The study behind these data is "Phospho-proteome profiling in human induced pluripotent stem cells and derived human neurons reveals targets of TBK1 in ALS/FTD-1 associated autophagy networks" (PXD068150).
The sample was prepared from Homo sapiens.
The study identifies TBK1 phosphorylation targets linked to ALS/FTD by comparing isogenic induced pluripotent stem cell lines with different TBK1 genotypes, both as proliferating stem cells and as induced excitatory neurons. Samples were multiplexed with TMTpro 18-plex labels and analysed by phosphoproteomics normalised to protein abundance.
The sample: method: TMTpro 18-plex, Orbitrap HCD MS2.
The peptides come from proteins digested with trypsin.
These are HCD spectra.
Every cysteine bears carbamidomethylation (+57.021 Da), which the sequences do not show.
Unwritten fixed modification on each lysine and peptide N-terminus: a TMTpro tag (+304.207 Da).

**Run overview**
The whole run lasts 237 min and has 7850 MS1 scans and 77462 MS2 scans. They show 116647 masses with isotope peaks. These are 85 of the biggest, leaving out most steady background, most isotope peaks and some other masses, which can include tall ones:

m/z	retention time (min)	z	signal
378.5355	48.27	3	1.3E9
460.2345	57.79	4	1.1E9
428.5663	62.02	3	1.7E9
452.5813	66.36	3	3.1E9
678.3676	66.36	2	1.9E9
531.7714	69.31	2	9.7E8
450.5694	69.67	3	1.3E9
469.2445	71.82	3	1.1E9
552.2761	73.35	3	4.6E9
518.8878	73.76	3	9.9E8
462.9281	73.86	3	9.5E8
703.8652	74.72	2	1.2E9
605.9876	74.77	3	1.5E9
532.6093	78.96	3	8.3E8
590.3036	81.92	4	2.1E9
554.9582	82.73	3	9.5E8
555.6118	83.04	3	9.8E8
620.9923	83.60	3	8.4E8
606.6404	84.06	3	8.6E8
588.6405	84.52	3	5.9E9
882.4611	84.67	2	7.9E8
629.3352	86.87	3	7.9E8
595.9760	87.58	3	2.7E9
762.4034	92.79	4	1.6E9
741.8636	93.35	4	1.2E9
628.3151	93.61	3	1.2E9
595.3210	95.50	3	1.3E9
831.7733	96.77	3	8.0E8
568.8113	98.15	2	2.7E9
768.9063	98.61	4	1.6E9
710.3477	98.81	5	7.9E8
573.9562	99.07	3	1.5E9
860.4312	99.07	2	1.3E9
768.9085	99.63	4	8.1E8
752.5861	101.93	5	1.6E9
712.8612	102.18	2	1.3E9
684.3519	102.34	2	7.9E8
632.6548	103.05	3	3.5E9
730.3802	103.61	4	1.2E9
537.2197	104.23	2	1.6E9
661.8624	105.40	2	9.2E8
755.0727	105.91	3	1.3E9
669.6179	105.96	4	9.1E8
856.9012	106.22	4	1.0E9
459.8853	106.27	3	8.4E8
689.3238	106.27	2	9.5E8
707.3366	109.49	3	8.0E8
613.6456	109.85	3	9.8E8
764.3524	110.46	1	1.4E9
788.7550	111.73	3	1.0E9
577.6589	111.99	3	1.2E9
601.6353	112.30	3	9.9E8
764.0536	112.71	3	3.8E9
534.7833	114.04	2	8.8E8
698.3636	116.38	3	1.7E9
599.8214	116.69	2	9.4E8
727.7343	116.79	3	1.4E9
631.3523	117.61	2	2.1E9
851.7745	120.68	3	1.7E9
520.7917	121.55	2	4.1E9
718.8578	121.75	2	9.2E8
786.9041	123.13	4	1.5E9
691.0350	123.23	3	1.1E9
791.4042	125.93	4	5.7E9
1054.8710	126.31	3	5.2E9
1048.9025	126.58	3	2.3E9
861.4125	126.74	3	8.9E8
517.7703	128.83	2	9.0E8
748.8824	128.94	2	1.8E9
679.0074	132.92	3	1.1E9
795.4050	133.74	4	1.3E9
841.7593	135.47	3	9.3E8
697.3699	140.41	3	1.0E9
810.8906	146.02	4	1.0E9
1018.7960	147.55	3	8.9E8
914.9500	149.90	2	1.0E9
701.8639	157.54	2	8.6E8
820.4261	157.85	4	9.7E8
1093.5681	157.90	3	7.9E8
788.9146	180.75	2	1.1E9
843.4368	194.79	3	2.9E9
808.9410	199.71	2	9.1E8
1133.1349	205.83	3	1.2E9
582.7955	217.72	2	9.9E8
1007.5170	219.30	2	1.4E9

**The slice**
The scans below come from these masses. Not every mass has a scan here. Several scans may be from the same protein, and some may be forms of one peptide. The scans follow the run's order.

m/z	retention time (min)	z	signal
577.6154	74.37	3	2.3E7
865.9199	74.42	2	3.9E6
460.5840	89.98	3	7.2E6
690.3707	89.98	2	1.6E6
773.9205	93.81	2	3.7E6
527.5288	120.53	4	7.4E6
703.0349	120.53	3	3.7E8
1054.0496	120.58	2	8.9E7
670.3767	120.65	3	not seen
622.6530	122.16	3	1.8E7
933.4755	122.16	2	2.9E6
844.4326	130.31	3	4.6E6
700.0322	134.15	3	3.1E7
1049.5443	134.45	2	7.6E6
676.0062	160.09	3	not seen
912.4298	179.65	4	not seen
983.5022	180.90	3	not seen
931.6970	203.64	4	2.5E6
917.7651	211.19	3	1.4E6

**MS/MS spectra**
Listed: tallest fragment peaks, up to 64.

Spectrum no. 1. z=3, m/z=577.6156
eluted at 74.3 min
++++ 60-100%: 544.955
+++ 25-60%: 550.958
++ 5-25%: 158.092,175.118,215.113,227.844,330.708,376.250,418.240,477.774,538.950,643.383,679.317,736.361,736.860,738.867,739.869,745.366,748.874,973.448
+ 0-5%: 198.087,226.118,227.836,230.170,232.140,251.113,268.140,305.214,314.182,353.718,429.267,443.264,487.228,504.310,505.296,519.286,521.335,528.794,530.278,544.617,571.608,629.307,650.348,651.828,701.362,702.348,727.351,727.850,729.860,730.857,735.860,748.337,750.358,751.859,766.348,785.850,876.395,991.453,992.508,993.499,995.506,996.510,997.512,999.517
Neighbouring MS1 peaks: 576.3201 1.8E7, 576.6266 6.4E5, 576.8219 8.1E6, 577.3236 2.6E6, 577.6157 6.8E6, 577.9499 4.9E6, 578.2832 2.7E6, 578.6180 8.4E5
Peptide: AQRPQS(+79.97)CTSVGR (99%)
Peak labels: 158.092 (y_1-17), 175.118 (y_1), 215.113 (y_2-17), 226.118 (internal PQ), 232.140 (y_2), 305.214 (intact tag), 314.182 (y_3-17), 330.708 (b_3^2), 376.250 (b_1), 418.240 (y_4), 443.264 (b_5^2), 477.774 (b_6-98^2), 487.228 (y_9-98^2), 504.310 (b_2), 519.286 (y_5), 544.955 (p-98^3), 571.608 (p-18^3), 629.307 (y_11-98^2), 643.383 (b_3-17), 651.828 (b_9-98^2), 679.317 (y_6), 701.362 (b_10-98^2), 748.337 (y_7-98), 750.358 (b_10^2), 876.395 (y_8-98), 973.448 (y_9-98)

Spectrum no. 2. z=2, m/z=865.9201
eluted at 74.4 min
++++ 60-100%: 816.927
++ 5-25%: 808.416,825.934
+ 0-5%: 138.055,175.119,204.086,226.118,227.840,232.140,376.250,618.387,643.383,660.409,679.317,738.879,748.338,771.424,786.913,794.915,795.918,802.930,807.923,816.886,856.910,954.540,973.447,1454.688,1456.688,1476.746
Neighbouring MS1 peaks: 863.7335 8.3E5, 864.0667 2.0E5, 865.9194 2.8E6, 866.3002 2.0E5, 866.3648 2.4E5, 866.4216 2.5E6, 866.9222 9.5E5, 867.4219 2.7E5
Same neutral mass as scan 1, at another charge and at about the same time. The peaks in common include scan 1's b_1, y_1, y_2 and y_6.
Peptide: AQRPQS(+79.97)CTSVGR (95%)
Peak labels: 175.119 (y_1), 226.118 (internal PQ), 232.140 (y_2), 376.250 (b_1), 643.383 (b_3-17), 660.409 (b_3), 679.317 (y_6), 748.338 (y_7-98), 816.927 (p-98^2), 856.910 (p-18^2), 954.540 (b_6-98), 973.447 (y_9-98)

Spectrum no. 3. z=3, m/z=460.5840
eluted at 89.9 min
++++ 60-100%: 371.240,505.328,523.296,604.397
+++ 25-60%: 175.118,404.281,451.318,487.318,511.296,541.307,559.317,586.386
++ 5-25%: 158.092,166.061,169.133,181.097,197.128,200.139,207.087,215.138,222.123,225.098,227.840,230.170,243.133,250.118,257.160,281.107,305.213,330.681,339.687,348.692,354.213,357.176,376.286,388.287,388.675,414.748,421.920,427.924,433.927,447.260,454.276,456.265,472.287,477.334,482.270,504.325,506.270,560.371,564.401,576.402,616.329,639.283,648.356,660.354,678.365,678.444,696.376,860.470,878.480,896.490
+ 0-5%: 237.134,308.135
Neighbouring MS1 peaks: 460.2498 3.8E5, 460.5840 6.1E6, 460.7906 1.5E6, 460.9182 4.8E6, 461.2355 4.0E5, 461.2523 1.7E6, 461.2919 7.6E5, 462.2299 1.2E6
Peptide: VTVHST(+79.97)PVR (80%); or VTVHS(+79.97)TPVR (15%)
Peak labels for the leading candidate: 158.092 (y_1-17), 169.133 (internal PV-28), 175.118 (y_1), 197.128 (internal PV), 207.087 (internal HS-18), 225.098 (internal HS), 237.134 (internal VH), 257.160 (y_2-17), 305.213 (intact tag), 339.687 (y_6-98^2), 354.213 (y_3-17), 371.240 (y_3), 376.286 (a_1), 388.675 (y_6^2), 404.281 (b_1), 414.748 (b_5^2), 427.924 (p-98^3), 454.276 (y_4-98), 456.265 (b_6-98^2), 477.334 (a_2), 487.318 (b_2-18), 505.328 (b_2), 541.307 (y_5-98), 576.402 (a_3), 586.386 (b_3-18), 604.397 (b_3), 639.283 (y_5), 678.365 (y_6-98), 878.480 (y_8-98)

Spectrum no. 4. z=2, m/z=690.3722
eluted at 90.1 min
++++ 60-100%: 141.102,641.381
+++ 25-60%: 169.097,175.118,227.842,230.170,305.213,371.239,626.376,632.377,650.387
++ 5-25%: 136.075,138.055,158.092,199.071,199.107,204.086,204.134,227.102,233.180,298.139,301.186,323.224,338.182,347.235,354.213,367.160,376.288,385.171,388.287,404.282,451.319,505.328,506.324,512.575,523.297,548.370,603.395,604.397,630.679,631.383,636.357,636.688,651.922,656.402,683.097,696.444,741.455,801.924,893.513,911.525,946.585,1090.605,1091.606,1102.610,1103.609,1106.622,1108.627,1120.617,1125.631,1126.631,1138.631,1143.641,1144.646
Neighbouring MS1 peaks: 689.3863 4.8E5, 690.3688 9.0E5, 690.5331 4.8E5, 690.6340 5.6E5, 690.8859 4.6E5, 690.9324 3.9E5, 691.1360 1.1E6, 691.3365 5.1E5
Peptide: VTVHST(+79.97)PVR (80%); or VTVHS(+79.97)TPVR (20%)
Peak labels for the leading candidate: 158.092 (y_1-17), 175.118 (y_1), 305.213 (intact tag), 338.182 (internal TVH), 354.213 (y_3-17), 371.239 (y_3), 376.288 (a_1), 404.282 (b_1), 505.328 (b_2), 604.397 (b_3), 641.381 (p-98^2), 741.455 (b_4), 911.525 (b_6-98)

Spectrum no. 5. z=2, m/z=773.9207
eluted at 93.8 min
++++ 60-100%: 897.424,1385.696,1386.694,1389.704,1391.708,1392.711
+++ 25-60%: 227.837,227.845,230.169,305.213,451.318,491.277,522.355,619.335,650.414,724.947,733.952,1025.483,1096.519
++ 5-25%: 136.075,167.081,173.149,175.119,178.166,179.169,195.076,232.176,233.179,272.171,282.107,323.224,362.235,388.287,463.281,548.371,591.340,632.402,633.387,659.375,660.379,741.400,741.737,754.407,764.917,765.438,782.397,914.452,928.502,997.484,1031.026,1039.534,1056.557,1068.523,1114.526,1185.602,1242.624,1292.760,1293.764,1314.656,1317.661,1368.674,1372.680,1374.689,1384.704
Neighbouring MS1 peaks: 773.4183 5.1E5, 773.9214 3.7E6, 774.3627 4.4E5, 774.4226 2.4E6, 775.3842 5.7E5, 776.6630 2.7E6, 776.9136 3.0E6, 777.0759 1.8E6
Peptide: GEQYDQAK (99%)
Peak labels: 136.075 (immonium Y), 305.213 (intact tag), 362.235 (b_1), 451.318 (y_1), 463.281 (a_2), 491.277 (b_2), 522.355 (y_2), 591.340 (a_3), 619.335 (b_3), 632.402 (y_3-18), 633.387 (y_3-17), 650.414 (y_3), 754.407 (a_4), 764.917 (p-18^2), 765.438 (y_4), 782.397 (b_4), 897.424 (b_5), 928.502 (y_5), 997.484 (a_6), 1025.483 (b_6), 1039.534 (y_6-17), 1056.557 (y_6), 1068.523 (a_7), 1096.519 (b_7), 1185.602 (y_7)

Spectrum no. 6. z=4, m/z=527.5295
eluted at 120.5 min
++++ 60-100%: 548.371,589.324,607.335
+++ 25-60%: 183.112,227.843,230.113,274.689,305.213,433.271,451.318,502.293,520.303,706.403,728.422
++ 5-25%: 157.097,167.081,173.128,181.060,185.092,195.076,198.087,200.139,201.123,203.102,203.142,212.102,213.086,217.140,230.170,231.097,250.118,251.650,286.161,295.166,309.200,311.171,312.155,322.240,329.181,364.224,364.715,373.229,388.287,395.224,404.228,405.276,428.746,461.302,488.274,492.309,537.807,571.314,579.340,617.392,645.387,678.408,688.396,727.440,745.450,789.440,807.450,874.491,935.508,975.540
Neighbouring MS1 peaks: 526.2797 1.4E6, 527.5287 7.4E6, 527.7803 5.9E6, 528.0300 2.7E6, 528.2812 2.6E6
Peptide: QSSVTQVTEQS(+79.97)PK (99%)
Peak labels: 173.128 (internal VT-28), 183.112 (internal VT-18), 201.123 (internal VT), 203.102 (internal TE-28), 212.102 (internal TQ-18), 213.086 (internal TE-18), 230.113 (internal TQ), 231.097 (internal TE), 274.689 (y_2^2), 305.213 (intact tag), 309.200 (y_3-98^2), 311.171 (internal VTQ-18), 329.181 (internal VTQ), 373.229 (y_4-98^2), 405.276 (a_1), 433.271 (b_1), 451.318 (y_1), 488.274 (y_6-98^2), 492.309 (a_2), 502.293 (b_2-18), 520.303 (b_2), 537.807 (y_7-98^2), 548.371 (y_2), 579.340 (a_3), 589.324 (b_3-18), 607.335 (b_3), 617.392 (y_3-98), 678.408 (a_4), 688.396 (b_4-18), 706.403 (b_4), 745.450 (y_4-98), 789.440 (b_5-18), 807.450 (b_5), 874.491 (y_5-98), 935.508 (b_6), 975.540 (y_6-98)

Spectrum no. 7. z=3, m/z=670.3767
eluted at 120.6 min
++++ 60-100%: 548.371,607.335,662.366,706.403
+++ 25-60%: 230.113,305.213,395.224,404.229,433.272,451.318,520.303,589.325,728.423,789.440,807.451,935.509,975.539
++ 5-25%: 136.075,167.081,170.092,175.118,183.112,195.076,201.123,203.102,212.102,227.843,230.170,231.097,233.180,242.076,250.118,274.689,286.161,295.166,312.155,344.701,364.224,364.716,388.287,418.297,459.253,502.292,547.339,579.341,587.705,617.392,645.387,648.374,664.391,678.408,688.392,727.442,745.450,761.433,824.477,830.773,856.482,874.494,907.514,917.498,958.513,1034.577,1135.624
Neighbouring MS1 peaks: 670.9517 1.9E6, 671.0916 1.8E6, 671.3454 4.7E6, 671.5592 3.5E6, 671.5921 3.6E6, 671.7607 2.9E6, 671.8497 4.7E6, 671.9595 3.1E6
Relative to scan 6, this peptide measures about 97.98 Da lighter. The peaks in common include scan 6's b_2, b_3, b_4, b_5, b_6, y_1, y_2 and y_2^2.
Peptide: QSSVTQVTEQS(-18.01)PK (90%)
Peak labels: 167.081 (internal S(-18.01)P), 183.112 (internal VT-18), 201.123 (internal VT), 203.102 (internal TE-28), 212.102 (internal TQ-18), 230.113 (internal TQ), 231.097 (internal TE), 274.689 (y_2^2), 305.213 (intact tag), 364.224 (y_4-18^2), 364.716 (y_4-17^2), 433.272 (b_1), 451.318 (y_1), 502.292 (b_2-18), 520.303 (b_2), 548.371 (y_2), 579.341 (a_3), 589.325 (b_3-18), 607.335 (b_3), 617.392 (y_3), 678.408 (a_4), 688.392 (b_4-18), 706.403 (b_4), 727.442 (y_4-18), 728.423 (y_4-17), 745.450 (y_4), 789.440 (b_5-18), 807.451 (b_5), 856.482 (y_5-18), 874.494 (y_5), 907.514 (a_6), 917.498 (b_6-18), 935.509 (b_6), 958.513 (y_6-17), 975.539 (y_6), 1034.577 (b_7), 1135.624 (b_8)

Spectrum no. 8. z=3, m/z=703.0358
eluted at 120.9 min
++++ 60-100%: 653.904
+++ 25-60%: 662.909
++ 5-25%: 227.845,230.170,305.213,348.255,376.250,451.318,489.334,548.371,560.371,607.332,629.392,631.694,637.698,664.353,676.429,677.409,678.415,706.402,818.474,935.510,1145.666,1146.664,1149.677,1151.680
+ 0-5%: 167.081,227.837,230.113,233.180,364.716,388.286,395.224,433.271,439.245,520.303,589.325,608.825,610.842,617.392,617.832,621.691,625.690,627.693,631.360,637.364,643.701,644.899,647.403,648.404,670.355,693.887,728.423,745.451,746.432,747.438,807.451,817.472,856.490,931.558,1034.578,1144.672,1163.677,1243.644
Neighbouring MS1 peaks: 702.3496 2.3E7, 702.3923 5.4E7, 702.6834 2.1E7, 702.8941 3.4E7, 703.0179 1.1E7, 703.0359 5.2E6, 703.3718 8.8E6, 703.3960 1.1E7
Same neutral mass as scan 6, at another charge and at about the same time. Recurring here: scan 6's b_1, b_2, b_3, b_4, b_5, b_6, y_1 and y_2.
Peptide: QSSVTQVTEQS(+79.97)PK (75%); or QSSVTQVT(+79.97)EQSPK (15%)
Peak labels for the leading candidate: 305.213 (intact tag), 433.271 (b_1), 451.318 (y_1), 520.303 (b_2), 548.371 (y_2), 589.325 (b_3-18), 607.332 (b_3), 617.392 (y_3-98), 706.402 (b_4), 745.451 (y_4-98), 807.451 (b_5), 935.510 (b_6), 1034.578 (b_7)

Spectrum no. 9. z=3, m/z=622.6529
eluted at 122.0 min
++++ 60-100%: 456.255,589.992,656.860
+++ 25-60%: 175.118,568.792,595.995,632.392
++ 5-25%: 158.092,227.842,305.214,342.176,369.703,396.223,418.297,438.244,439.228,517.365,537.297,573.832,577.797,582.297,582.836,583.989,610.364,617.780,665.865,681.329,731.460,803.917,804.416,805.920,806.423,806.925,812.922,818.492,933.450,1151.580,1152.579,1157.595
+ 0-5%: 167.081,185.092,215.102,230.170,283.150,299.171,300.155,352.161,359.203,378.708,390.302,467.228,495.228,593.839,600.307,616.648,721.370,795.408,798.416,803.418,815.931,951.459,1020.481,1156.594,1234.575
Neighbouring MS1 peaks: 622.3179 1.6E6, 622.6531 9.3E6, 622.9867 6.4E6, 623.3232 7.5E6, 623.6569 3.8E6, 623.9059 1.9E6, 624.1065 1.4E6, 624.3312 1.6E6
Peptide: LVDVSPDRGS(+79.97)PPSR (95%)
Peak labels: 158.092 (y_1-17), 167.081 (internal SP-18), 175.118 (y_1), 185.092 (internal SP), 215.102 (internal VD), 305.214 (intact tag), 342.176 (y_3-17), 359.203 (y_3), 369.703 (y_7-98^2), 390.302 (a_1), 418.297 (b_1), 438.244 (y_4-18), 439.228 (y_4-17), 456.255 (y_4), 517.365 (b_2), 568.792 (y_11-98^2), 582.297 (y_6-98), 589.992 (p-98^3), 593.839 (b_8^2), 616.648 (p-18^3), 617.780 (y_11^2), 632.392 (b_3), 656.860 (b_10-98^2), 731.460 (b_4), 818.492 (b_5)

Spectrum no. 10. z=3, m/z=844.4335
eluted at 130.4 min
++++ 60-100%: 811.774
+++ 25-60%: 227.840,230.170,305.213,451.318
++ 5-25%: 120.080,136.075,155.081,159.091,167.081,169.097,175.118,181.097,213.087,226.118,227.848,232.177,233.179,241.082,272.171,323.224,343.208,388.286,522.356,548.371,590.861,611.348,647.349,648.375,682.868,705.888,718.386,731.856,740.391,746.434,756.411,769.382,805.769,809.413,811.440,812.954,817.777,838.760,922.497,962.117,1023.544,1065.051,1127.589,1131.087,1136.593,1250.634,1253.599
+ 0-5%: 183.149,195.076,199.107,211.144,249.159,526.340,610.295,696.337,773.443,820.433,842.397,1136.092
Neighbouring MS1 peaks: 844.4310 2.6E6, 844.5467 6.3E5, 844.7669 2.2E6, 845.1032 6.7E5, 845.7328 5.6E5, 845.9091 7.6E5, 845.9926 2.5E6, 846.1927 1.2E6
Peptide: SKNLEDDTLS(+79.97)ECK (99%)
Peak labels: 305.213 (intact tag), 451.318 (y_1), 526.340 (b_4^2), 590.861 (b_5^2), 611.348 (y_2), 648.375 (b_6^2), 705.888 (b_7^2), 740.391 (y_3), 756.411 (b_8^2), 809.413 (y_4-98), 811.774 (p-98^3), 812.954 (b_9^2), 838.760 (p-17^3), 922.497 (y_5-98), 1023.544 (y_6-98), 1253.599 (y_8-98)

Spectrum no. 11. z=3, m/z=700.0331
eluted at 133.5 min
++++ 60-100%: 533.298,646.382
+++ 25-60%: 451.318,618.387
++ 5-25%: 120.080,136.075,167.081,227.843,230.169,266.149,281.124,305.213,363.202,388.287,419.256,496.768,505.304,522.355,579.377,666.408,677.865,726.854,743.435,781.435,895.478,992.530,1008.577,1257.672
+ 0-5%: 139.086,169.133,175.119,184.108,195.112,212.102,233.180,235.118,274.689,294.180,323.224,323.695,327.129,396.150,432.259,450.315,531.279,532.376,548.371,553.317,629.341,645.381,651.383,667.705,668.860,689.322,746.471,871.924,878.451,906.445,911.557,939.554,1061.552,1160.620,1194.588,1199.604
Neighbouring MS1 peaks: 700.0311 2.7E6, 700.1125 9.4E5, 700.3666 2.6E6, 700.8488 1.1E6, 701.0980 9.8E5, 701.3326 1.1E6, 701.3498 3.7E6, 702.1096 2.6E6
Peptide: GGNLPPVS(+79.97)PNDSGAK (99%)
Peak labels: 184.108 (internal PN-28), 195.112 (internal PP), 212.102 (internal PN), 294.180 (internal PPV), 305.213 (intact tag), 327.129 (internal PND), 419.256 (b_2), 451.318 (y_1), 496.768 (y_7^2), 505.304 (a_3), 522.355 (y_2), 531.279 (y_8-98^2), 533.298 (b_3), 579.377 (y_3), 618.387 (a_4), 629.341 (y_10-98^2), 646.382 (b_4), 666.408 (y_4), 677.865 (y_11-98^2), 726.854 (y_11^2), 743.435 (b_5), 781.435 (y_5), 878.451 (y_6-17), 895.478 (y_6), 911.557 (a_7), 939.554 (b_7), 992.530 (y_7), 1008.577 (b_8-98), 1061.552 (y_8-98), 1160.620 (y_9-98), 1257.672 (y_10-98)

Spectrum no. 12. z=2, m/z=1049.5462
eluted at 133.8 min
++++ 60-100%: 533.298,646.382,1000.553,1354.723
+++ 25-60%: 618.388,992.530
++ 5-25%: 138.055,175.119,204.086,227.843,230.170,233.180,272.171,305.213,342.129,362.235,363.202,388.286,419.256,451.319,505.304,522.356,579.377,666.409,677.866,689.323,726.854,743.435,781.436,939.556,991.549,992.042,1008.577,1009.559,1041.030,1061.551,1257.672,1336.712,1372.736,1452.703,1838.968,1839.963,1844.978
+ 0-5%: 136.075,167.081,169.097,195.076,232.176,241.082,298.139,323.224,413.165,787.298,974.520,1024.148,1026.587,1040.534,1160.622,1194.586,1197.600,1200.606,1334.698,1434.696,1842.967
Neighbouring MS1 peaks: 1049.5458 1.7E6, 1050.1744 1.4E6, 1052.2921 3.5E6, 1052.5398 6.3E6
The same neutral mass as scan 11, at another charge and at about the same time. The peaks in common include that scan's b_7, y_1, y_2, y_3, y_4, y_5, y_7 and y_11^2.
Peptide: GGNLPPVS(+79.97)PNDSGAK (99%)
Peak labels: 305.213 (intact tag), 362.235 (b_1), 419.256 (b_2), 451.319 (y_1), 505.304 (a_3), 522.356 (y_2), 533.298 (b_3), 579.377 (y_3), 618.388 (a_4), 646.382 (b_4), 666.409 (y_4), 677.866 (y_11-98^2), 726.854 (y_11^2), 743.435 (b_5), 781.436 (y_5), 939.556 (b_7), 974.520 (y_7-18), 992.530 (y_7), 1000.553 (p-98^2), 1008.577 (b_8-98), 1040.534 (p-18^2), 1041.030 (p-17^2), 1061.551 (y_8-98), 1160.622 (y_9-98), 1257.672 (y_10-98), 1334.698 (b_11-98), 1354.723 (y_11-98), 1434.696 (y_11-18), 1452.703 (y_11)

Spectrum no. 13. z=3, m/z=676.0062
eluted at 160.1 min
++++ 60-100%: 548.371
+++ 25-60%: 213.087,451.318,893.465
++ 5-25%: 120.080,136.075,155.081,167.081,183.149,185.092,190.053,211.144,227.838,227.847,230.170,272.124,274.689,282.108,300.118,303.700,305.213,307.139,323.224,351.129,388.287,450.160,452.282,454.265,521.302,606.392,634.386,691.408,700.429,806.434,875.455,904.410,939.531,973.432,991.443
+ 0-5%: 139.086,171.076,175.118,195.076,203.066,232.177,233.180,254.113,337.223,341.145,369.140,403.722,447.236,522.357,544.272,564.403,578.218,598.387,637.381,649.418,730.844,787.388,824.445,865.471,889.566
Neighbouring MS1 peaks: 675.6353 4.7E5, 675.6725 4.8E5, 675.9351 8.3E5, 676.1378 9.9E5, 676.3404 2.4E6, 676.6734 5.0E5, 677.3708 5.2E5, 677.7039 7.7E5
Peptide: FS(+79.97)IGDSPDSSTPK (99%)
Peak labels: 120.080 (immonium F), 167.081 (internal SP-18), 185.092 (internal SP), 203.066 (internal DS), 213.087 (internal PD), 274.689 (y_2^2), 282.108 (internal DSP-18), 300.118 (internal DSP), 305.213 (intact tag), 451.318 (y_1), 452.282 (b_1), 521.302 (b_2-98), 548.371 (y_2), 634.386 (b_3-98), 649.418 (y_3), 691.408 (b_4-98), 806.434 (b_5-98), 893.465 (b_6-98), 904.410 (b_5), 973.432 (b_6-18), 991.443 (b_6)

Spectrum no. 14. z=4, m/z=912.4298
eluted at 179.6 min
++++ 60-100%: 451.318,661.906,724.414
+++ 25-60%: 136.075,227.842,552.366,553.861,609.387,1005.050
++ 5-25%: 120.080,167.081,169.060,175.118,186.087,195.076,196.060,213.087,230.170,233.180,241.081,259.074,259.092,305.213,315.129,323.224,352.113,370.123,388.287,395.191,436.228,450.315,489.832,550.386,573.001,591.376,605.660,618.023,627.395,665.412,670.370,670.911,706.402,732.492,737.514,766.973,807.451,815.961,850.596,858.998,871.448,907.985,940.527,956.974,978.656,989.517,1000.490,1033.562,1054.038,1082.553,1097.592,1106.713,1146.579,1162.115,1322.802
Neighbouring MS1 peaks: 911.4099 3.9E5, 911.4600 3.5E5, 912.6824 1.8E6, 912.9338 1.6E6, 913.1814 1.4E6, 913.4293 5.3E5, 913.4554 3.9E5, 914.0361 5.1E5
Peptide: KLQQFS(+79.97)PLS(+79.97)DYEGQEEEM(+15.99)NGTK (90%)
Peak labels: 120.080 (immonium F), 136.075 (immonium Y), 186.087 (internal GQ), 241.081 (internal EE-18), 259.092 (internal EE), 305.213 (intact tag), 315.129 (internal EGQ), 451.318 (y_1), 489.832 (b_3^2), 552.366 (y_2), 553.861 (b_4^2), 591.376 (y_3-18), 609.387 (y_3), 627.395 (b_5^2), 661.906 (b_6-98^2), 706.402 (y_4-17), 737.514 (b_1), 766.973 (b_8-98^2), 807.451 (b_8-17^2), 815.961 (b_8^2), 850.596 (b_2), 907.985 (b_10-98^2), 956.974 (b_10^2), 978.656 (b_3), 989.517 (b_11-98^2), 1054.038 (b_12-98^2), 1082.553 (b_13-98^2), 1106.713 (b_4), 1146.579 (b_14-98^2), 1322.802 (b_6-98)

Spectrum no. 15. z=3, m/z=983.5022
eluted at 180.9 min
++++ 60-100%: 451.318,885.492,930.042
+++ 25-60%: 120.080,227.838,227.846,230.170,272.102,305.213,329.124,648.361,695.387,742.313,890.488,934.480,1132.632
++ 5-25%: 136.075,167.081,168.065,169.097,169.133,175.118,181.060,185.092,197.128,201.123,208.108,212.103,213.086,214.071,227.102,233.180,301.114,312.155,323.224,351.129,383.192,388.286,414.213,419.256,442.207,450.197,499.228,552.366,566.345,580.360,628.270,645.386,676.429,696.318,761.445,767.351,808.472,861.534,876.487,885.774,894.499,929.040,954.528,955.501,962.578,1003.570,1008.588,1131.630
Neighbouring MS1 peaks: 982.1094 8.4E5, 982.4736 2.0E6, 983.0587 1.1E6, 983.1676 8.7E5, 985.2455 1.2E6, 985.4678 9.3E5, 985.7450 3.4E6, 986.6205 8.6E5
Peptide: NTQIELQSS(+79.97)PDVQNSLLEDK picked at isotope +2 (80%); or NTQIELQS(+79.97)SPDVQNSLLEDK picked at isotope +2 (15%)
Peak labels for the leading candidate: 305.213 (intact tag), 312.155 (internal PDV), 419.256 (b_1), 451.318 (y_1), 566.345 (y_2), 648.361 (b_3), 695.387 (y_3), 761.445 (b_4), 808.472 (y_4), 890.488 (b_5), 1003.570 (b_6), 1008.588 (y_6), 1131.630 (b_7), 1132.632 (b_7 iso1)

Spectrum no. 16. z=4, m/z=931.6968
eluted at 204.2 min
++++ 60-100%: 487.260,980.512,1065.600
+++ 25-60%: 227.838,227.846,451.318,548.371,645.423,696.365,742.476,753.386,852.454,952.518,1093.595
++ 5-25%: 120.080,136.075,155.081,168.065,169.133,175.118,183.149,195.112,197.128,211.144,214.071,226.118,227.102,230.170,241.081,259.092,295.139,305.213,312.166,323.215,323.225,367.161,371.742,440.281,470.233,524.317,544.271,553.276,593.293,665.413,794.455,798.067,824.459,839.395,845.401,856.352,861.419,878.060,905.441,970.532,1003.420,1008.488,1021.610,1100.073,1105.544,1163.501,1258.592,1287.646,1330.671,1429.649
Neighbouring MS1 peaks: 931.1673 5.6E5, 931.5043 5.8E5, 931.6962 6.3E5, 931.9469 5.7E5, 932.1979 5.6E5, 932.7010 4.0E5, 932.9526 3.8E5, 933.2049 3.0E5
Peptide: LCTEMCVEISYRAQAEQQHN(+0.98)PAANPTMIR (15%); or LCTEMCVEISYRAQ(+0.98)AEQQHNPAANPTMIR (10%); or LCTEMCVEISYRAQAEQQHNPAANPTMIR picked at isotope +1 (5%)
Peak labels for the leading candidate: 136.075 (immonium Y), 175.118 (y_1), 305.213 (intact tag), 952.518 (y_9-18), 970.532 (y_9), 1008.488 (y_18-18^2)

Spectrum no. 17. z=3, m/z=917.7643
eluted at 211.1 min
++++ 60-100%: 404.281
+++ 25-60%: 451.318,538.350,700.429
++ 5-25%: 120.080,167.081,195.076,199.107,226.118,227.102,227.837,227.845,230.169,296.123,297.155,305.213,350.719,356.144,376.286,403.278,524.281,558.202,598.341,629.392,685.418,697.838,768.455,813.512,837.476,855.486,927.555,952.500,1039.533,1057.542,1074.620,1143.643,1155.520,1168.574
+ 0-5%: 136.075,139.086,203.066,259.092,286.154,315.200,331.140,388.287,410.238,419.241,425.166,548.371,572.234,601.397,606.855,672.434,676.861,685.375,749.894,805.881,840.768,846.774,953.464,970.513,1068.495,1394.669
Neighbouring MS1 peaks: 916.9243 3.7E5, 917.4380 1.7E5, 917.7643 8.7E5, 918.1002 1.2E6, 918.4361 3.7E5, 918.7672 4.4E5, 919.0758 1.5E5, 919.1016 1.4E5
Peptide: VPQALNFS(+79.97)PEESDST(+79.97)FSK (80%); or VPQALNFS(+79.97)PEESDS(+79.97)TFSK (20%)
Peak labels for the leading candidate: 120.080 (immonium F), 199.107 (internal PE-28), 203.066 (internal SD), 226.118 (internal PQ), 227.102 (internal PE), 259.092 (internal EE), 297.155 (internal PQA), 305.213 (intact tag), 356.144 (internal PEE), 376.286 (a_1), 404.281 (b_1), 410.238 (internal PQAL), 451.318 (y_1), 524.281 (internal PQALN), 538.350 (y_2), 558.202 (internal PEESD), 601.397 (a_3), 629.392 (b_3), 672.434 (a_4), 685.418 (y_3), 700.429 (b_4), 768.455 (y_4-98), 813.512 (b_5), 855.486 (y_5-98), 927.555 (b_6), 953.464 (y_5), 970.513 (y_6-98), 1057.542 (y_7-98), 1068.495 (y_6), 1074.620 (b_7), 1143.643 (b_8-98), 1155.520 (y_7)

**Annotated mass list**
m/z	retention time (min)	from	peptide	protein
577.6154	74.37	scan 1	AQRPQS(+79.97)CTSVGR	GTSE1
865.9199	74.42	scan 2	AQRPQS(+79.97)CTSVGR	GTSE1
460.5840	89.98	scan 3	VTVHST(+79.97)PVR (site uncertain)	GTSE1
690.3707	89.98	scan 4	VTVHST(+79.97)PVR (site uncertain)	GTSE1
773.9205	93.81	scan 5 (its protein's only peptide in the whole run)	GEQYDQAK	CNOT1 (rests on one peptide)
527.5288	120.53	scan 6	QSSVTQVTEQS(+79.97)PK	ZNF638
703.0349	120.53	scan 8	QSSVTQVTEQS(+79.97)PK (site uncertain)	ZNF638
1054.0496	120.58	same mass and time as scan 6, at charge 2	QSSVTQVTEQS(+79.97)PK	ZNF638
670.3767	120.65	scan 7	QSSVTQVTEQS(-18.01)PK	ZNF638
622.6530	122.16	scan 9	LVDVSPDRGS(+79.97)PPSR	GTSE1
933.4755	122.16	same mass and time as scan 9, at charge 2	LVDVSPDRGS(+79.97)PPSR	GTSE1
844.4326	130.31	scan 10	SKNLEDDTLS(+79.97)ECK	ZNF638
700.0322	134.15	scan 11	GGNLPPVS(+79.97)PNDSGAK	TASOR
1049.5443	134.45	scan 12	GGNLPPVS(+79.97)PNDSGAK	TASOR
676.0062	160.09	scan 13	FS(+79.97)IGDSPDSSTPK	GTSE1
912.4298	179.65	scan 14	KLQQFS(+79.97)PLS(+79.97)DYEGQEEEM(+15.99)NGTK	TASOR
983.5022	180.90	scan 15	NTQIELQSS(+79.97)PDVQNSLLEDK picked at isotope +2 (site uncertain)	TASOR
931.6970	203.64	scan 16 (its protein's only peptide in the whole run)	LCTEMCVEISYRAQAEQQHN(+0.98)PAANPTMIR (only a guess)	CNOT1, if the peptide is right (rests on one peptide)
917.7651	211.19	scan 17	VPQALNFS(+79.97)PEESDST(+79.97)FSK (site uncertain)	GTSE1

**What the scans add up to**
- Scans 1, 2, 3, 4, 9, 13 and 17: 5 peptides of G2 and S phase-expressed protein 1 (GTSE1, Q9NYZ3). These scans cover residues 475-487, 491-511 and 590-621 of its 739 residues.
- Scans 6, 7, 8 and 10: 2 peptides of Zinc finger protein 638 (ZNF638, Q14966). These scans cover residues 118-130 and 641-653 of its 1978 residues.
- Scans 11, 12, 14 and 15: 3 peptides of Protein TASOR (TASOR, Q9UK61). These scans cover residues 628-649, 1096-1110 and 1544-1563 of its 1670 residues.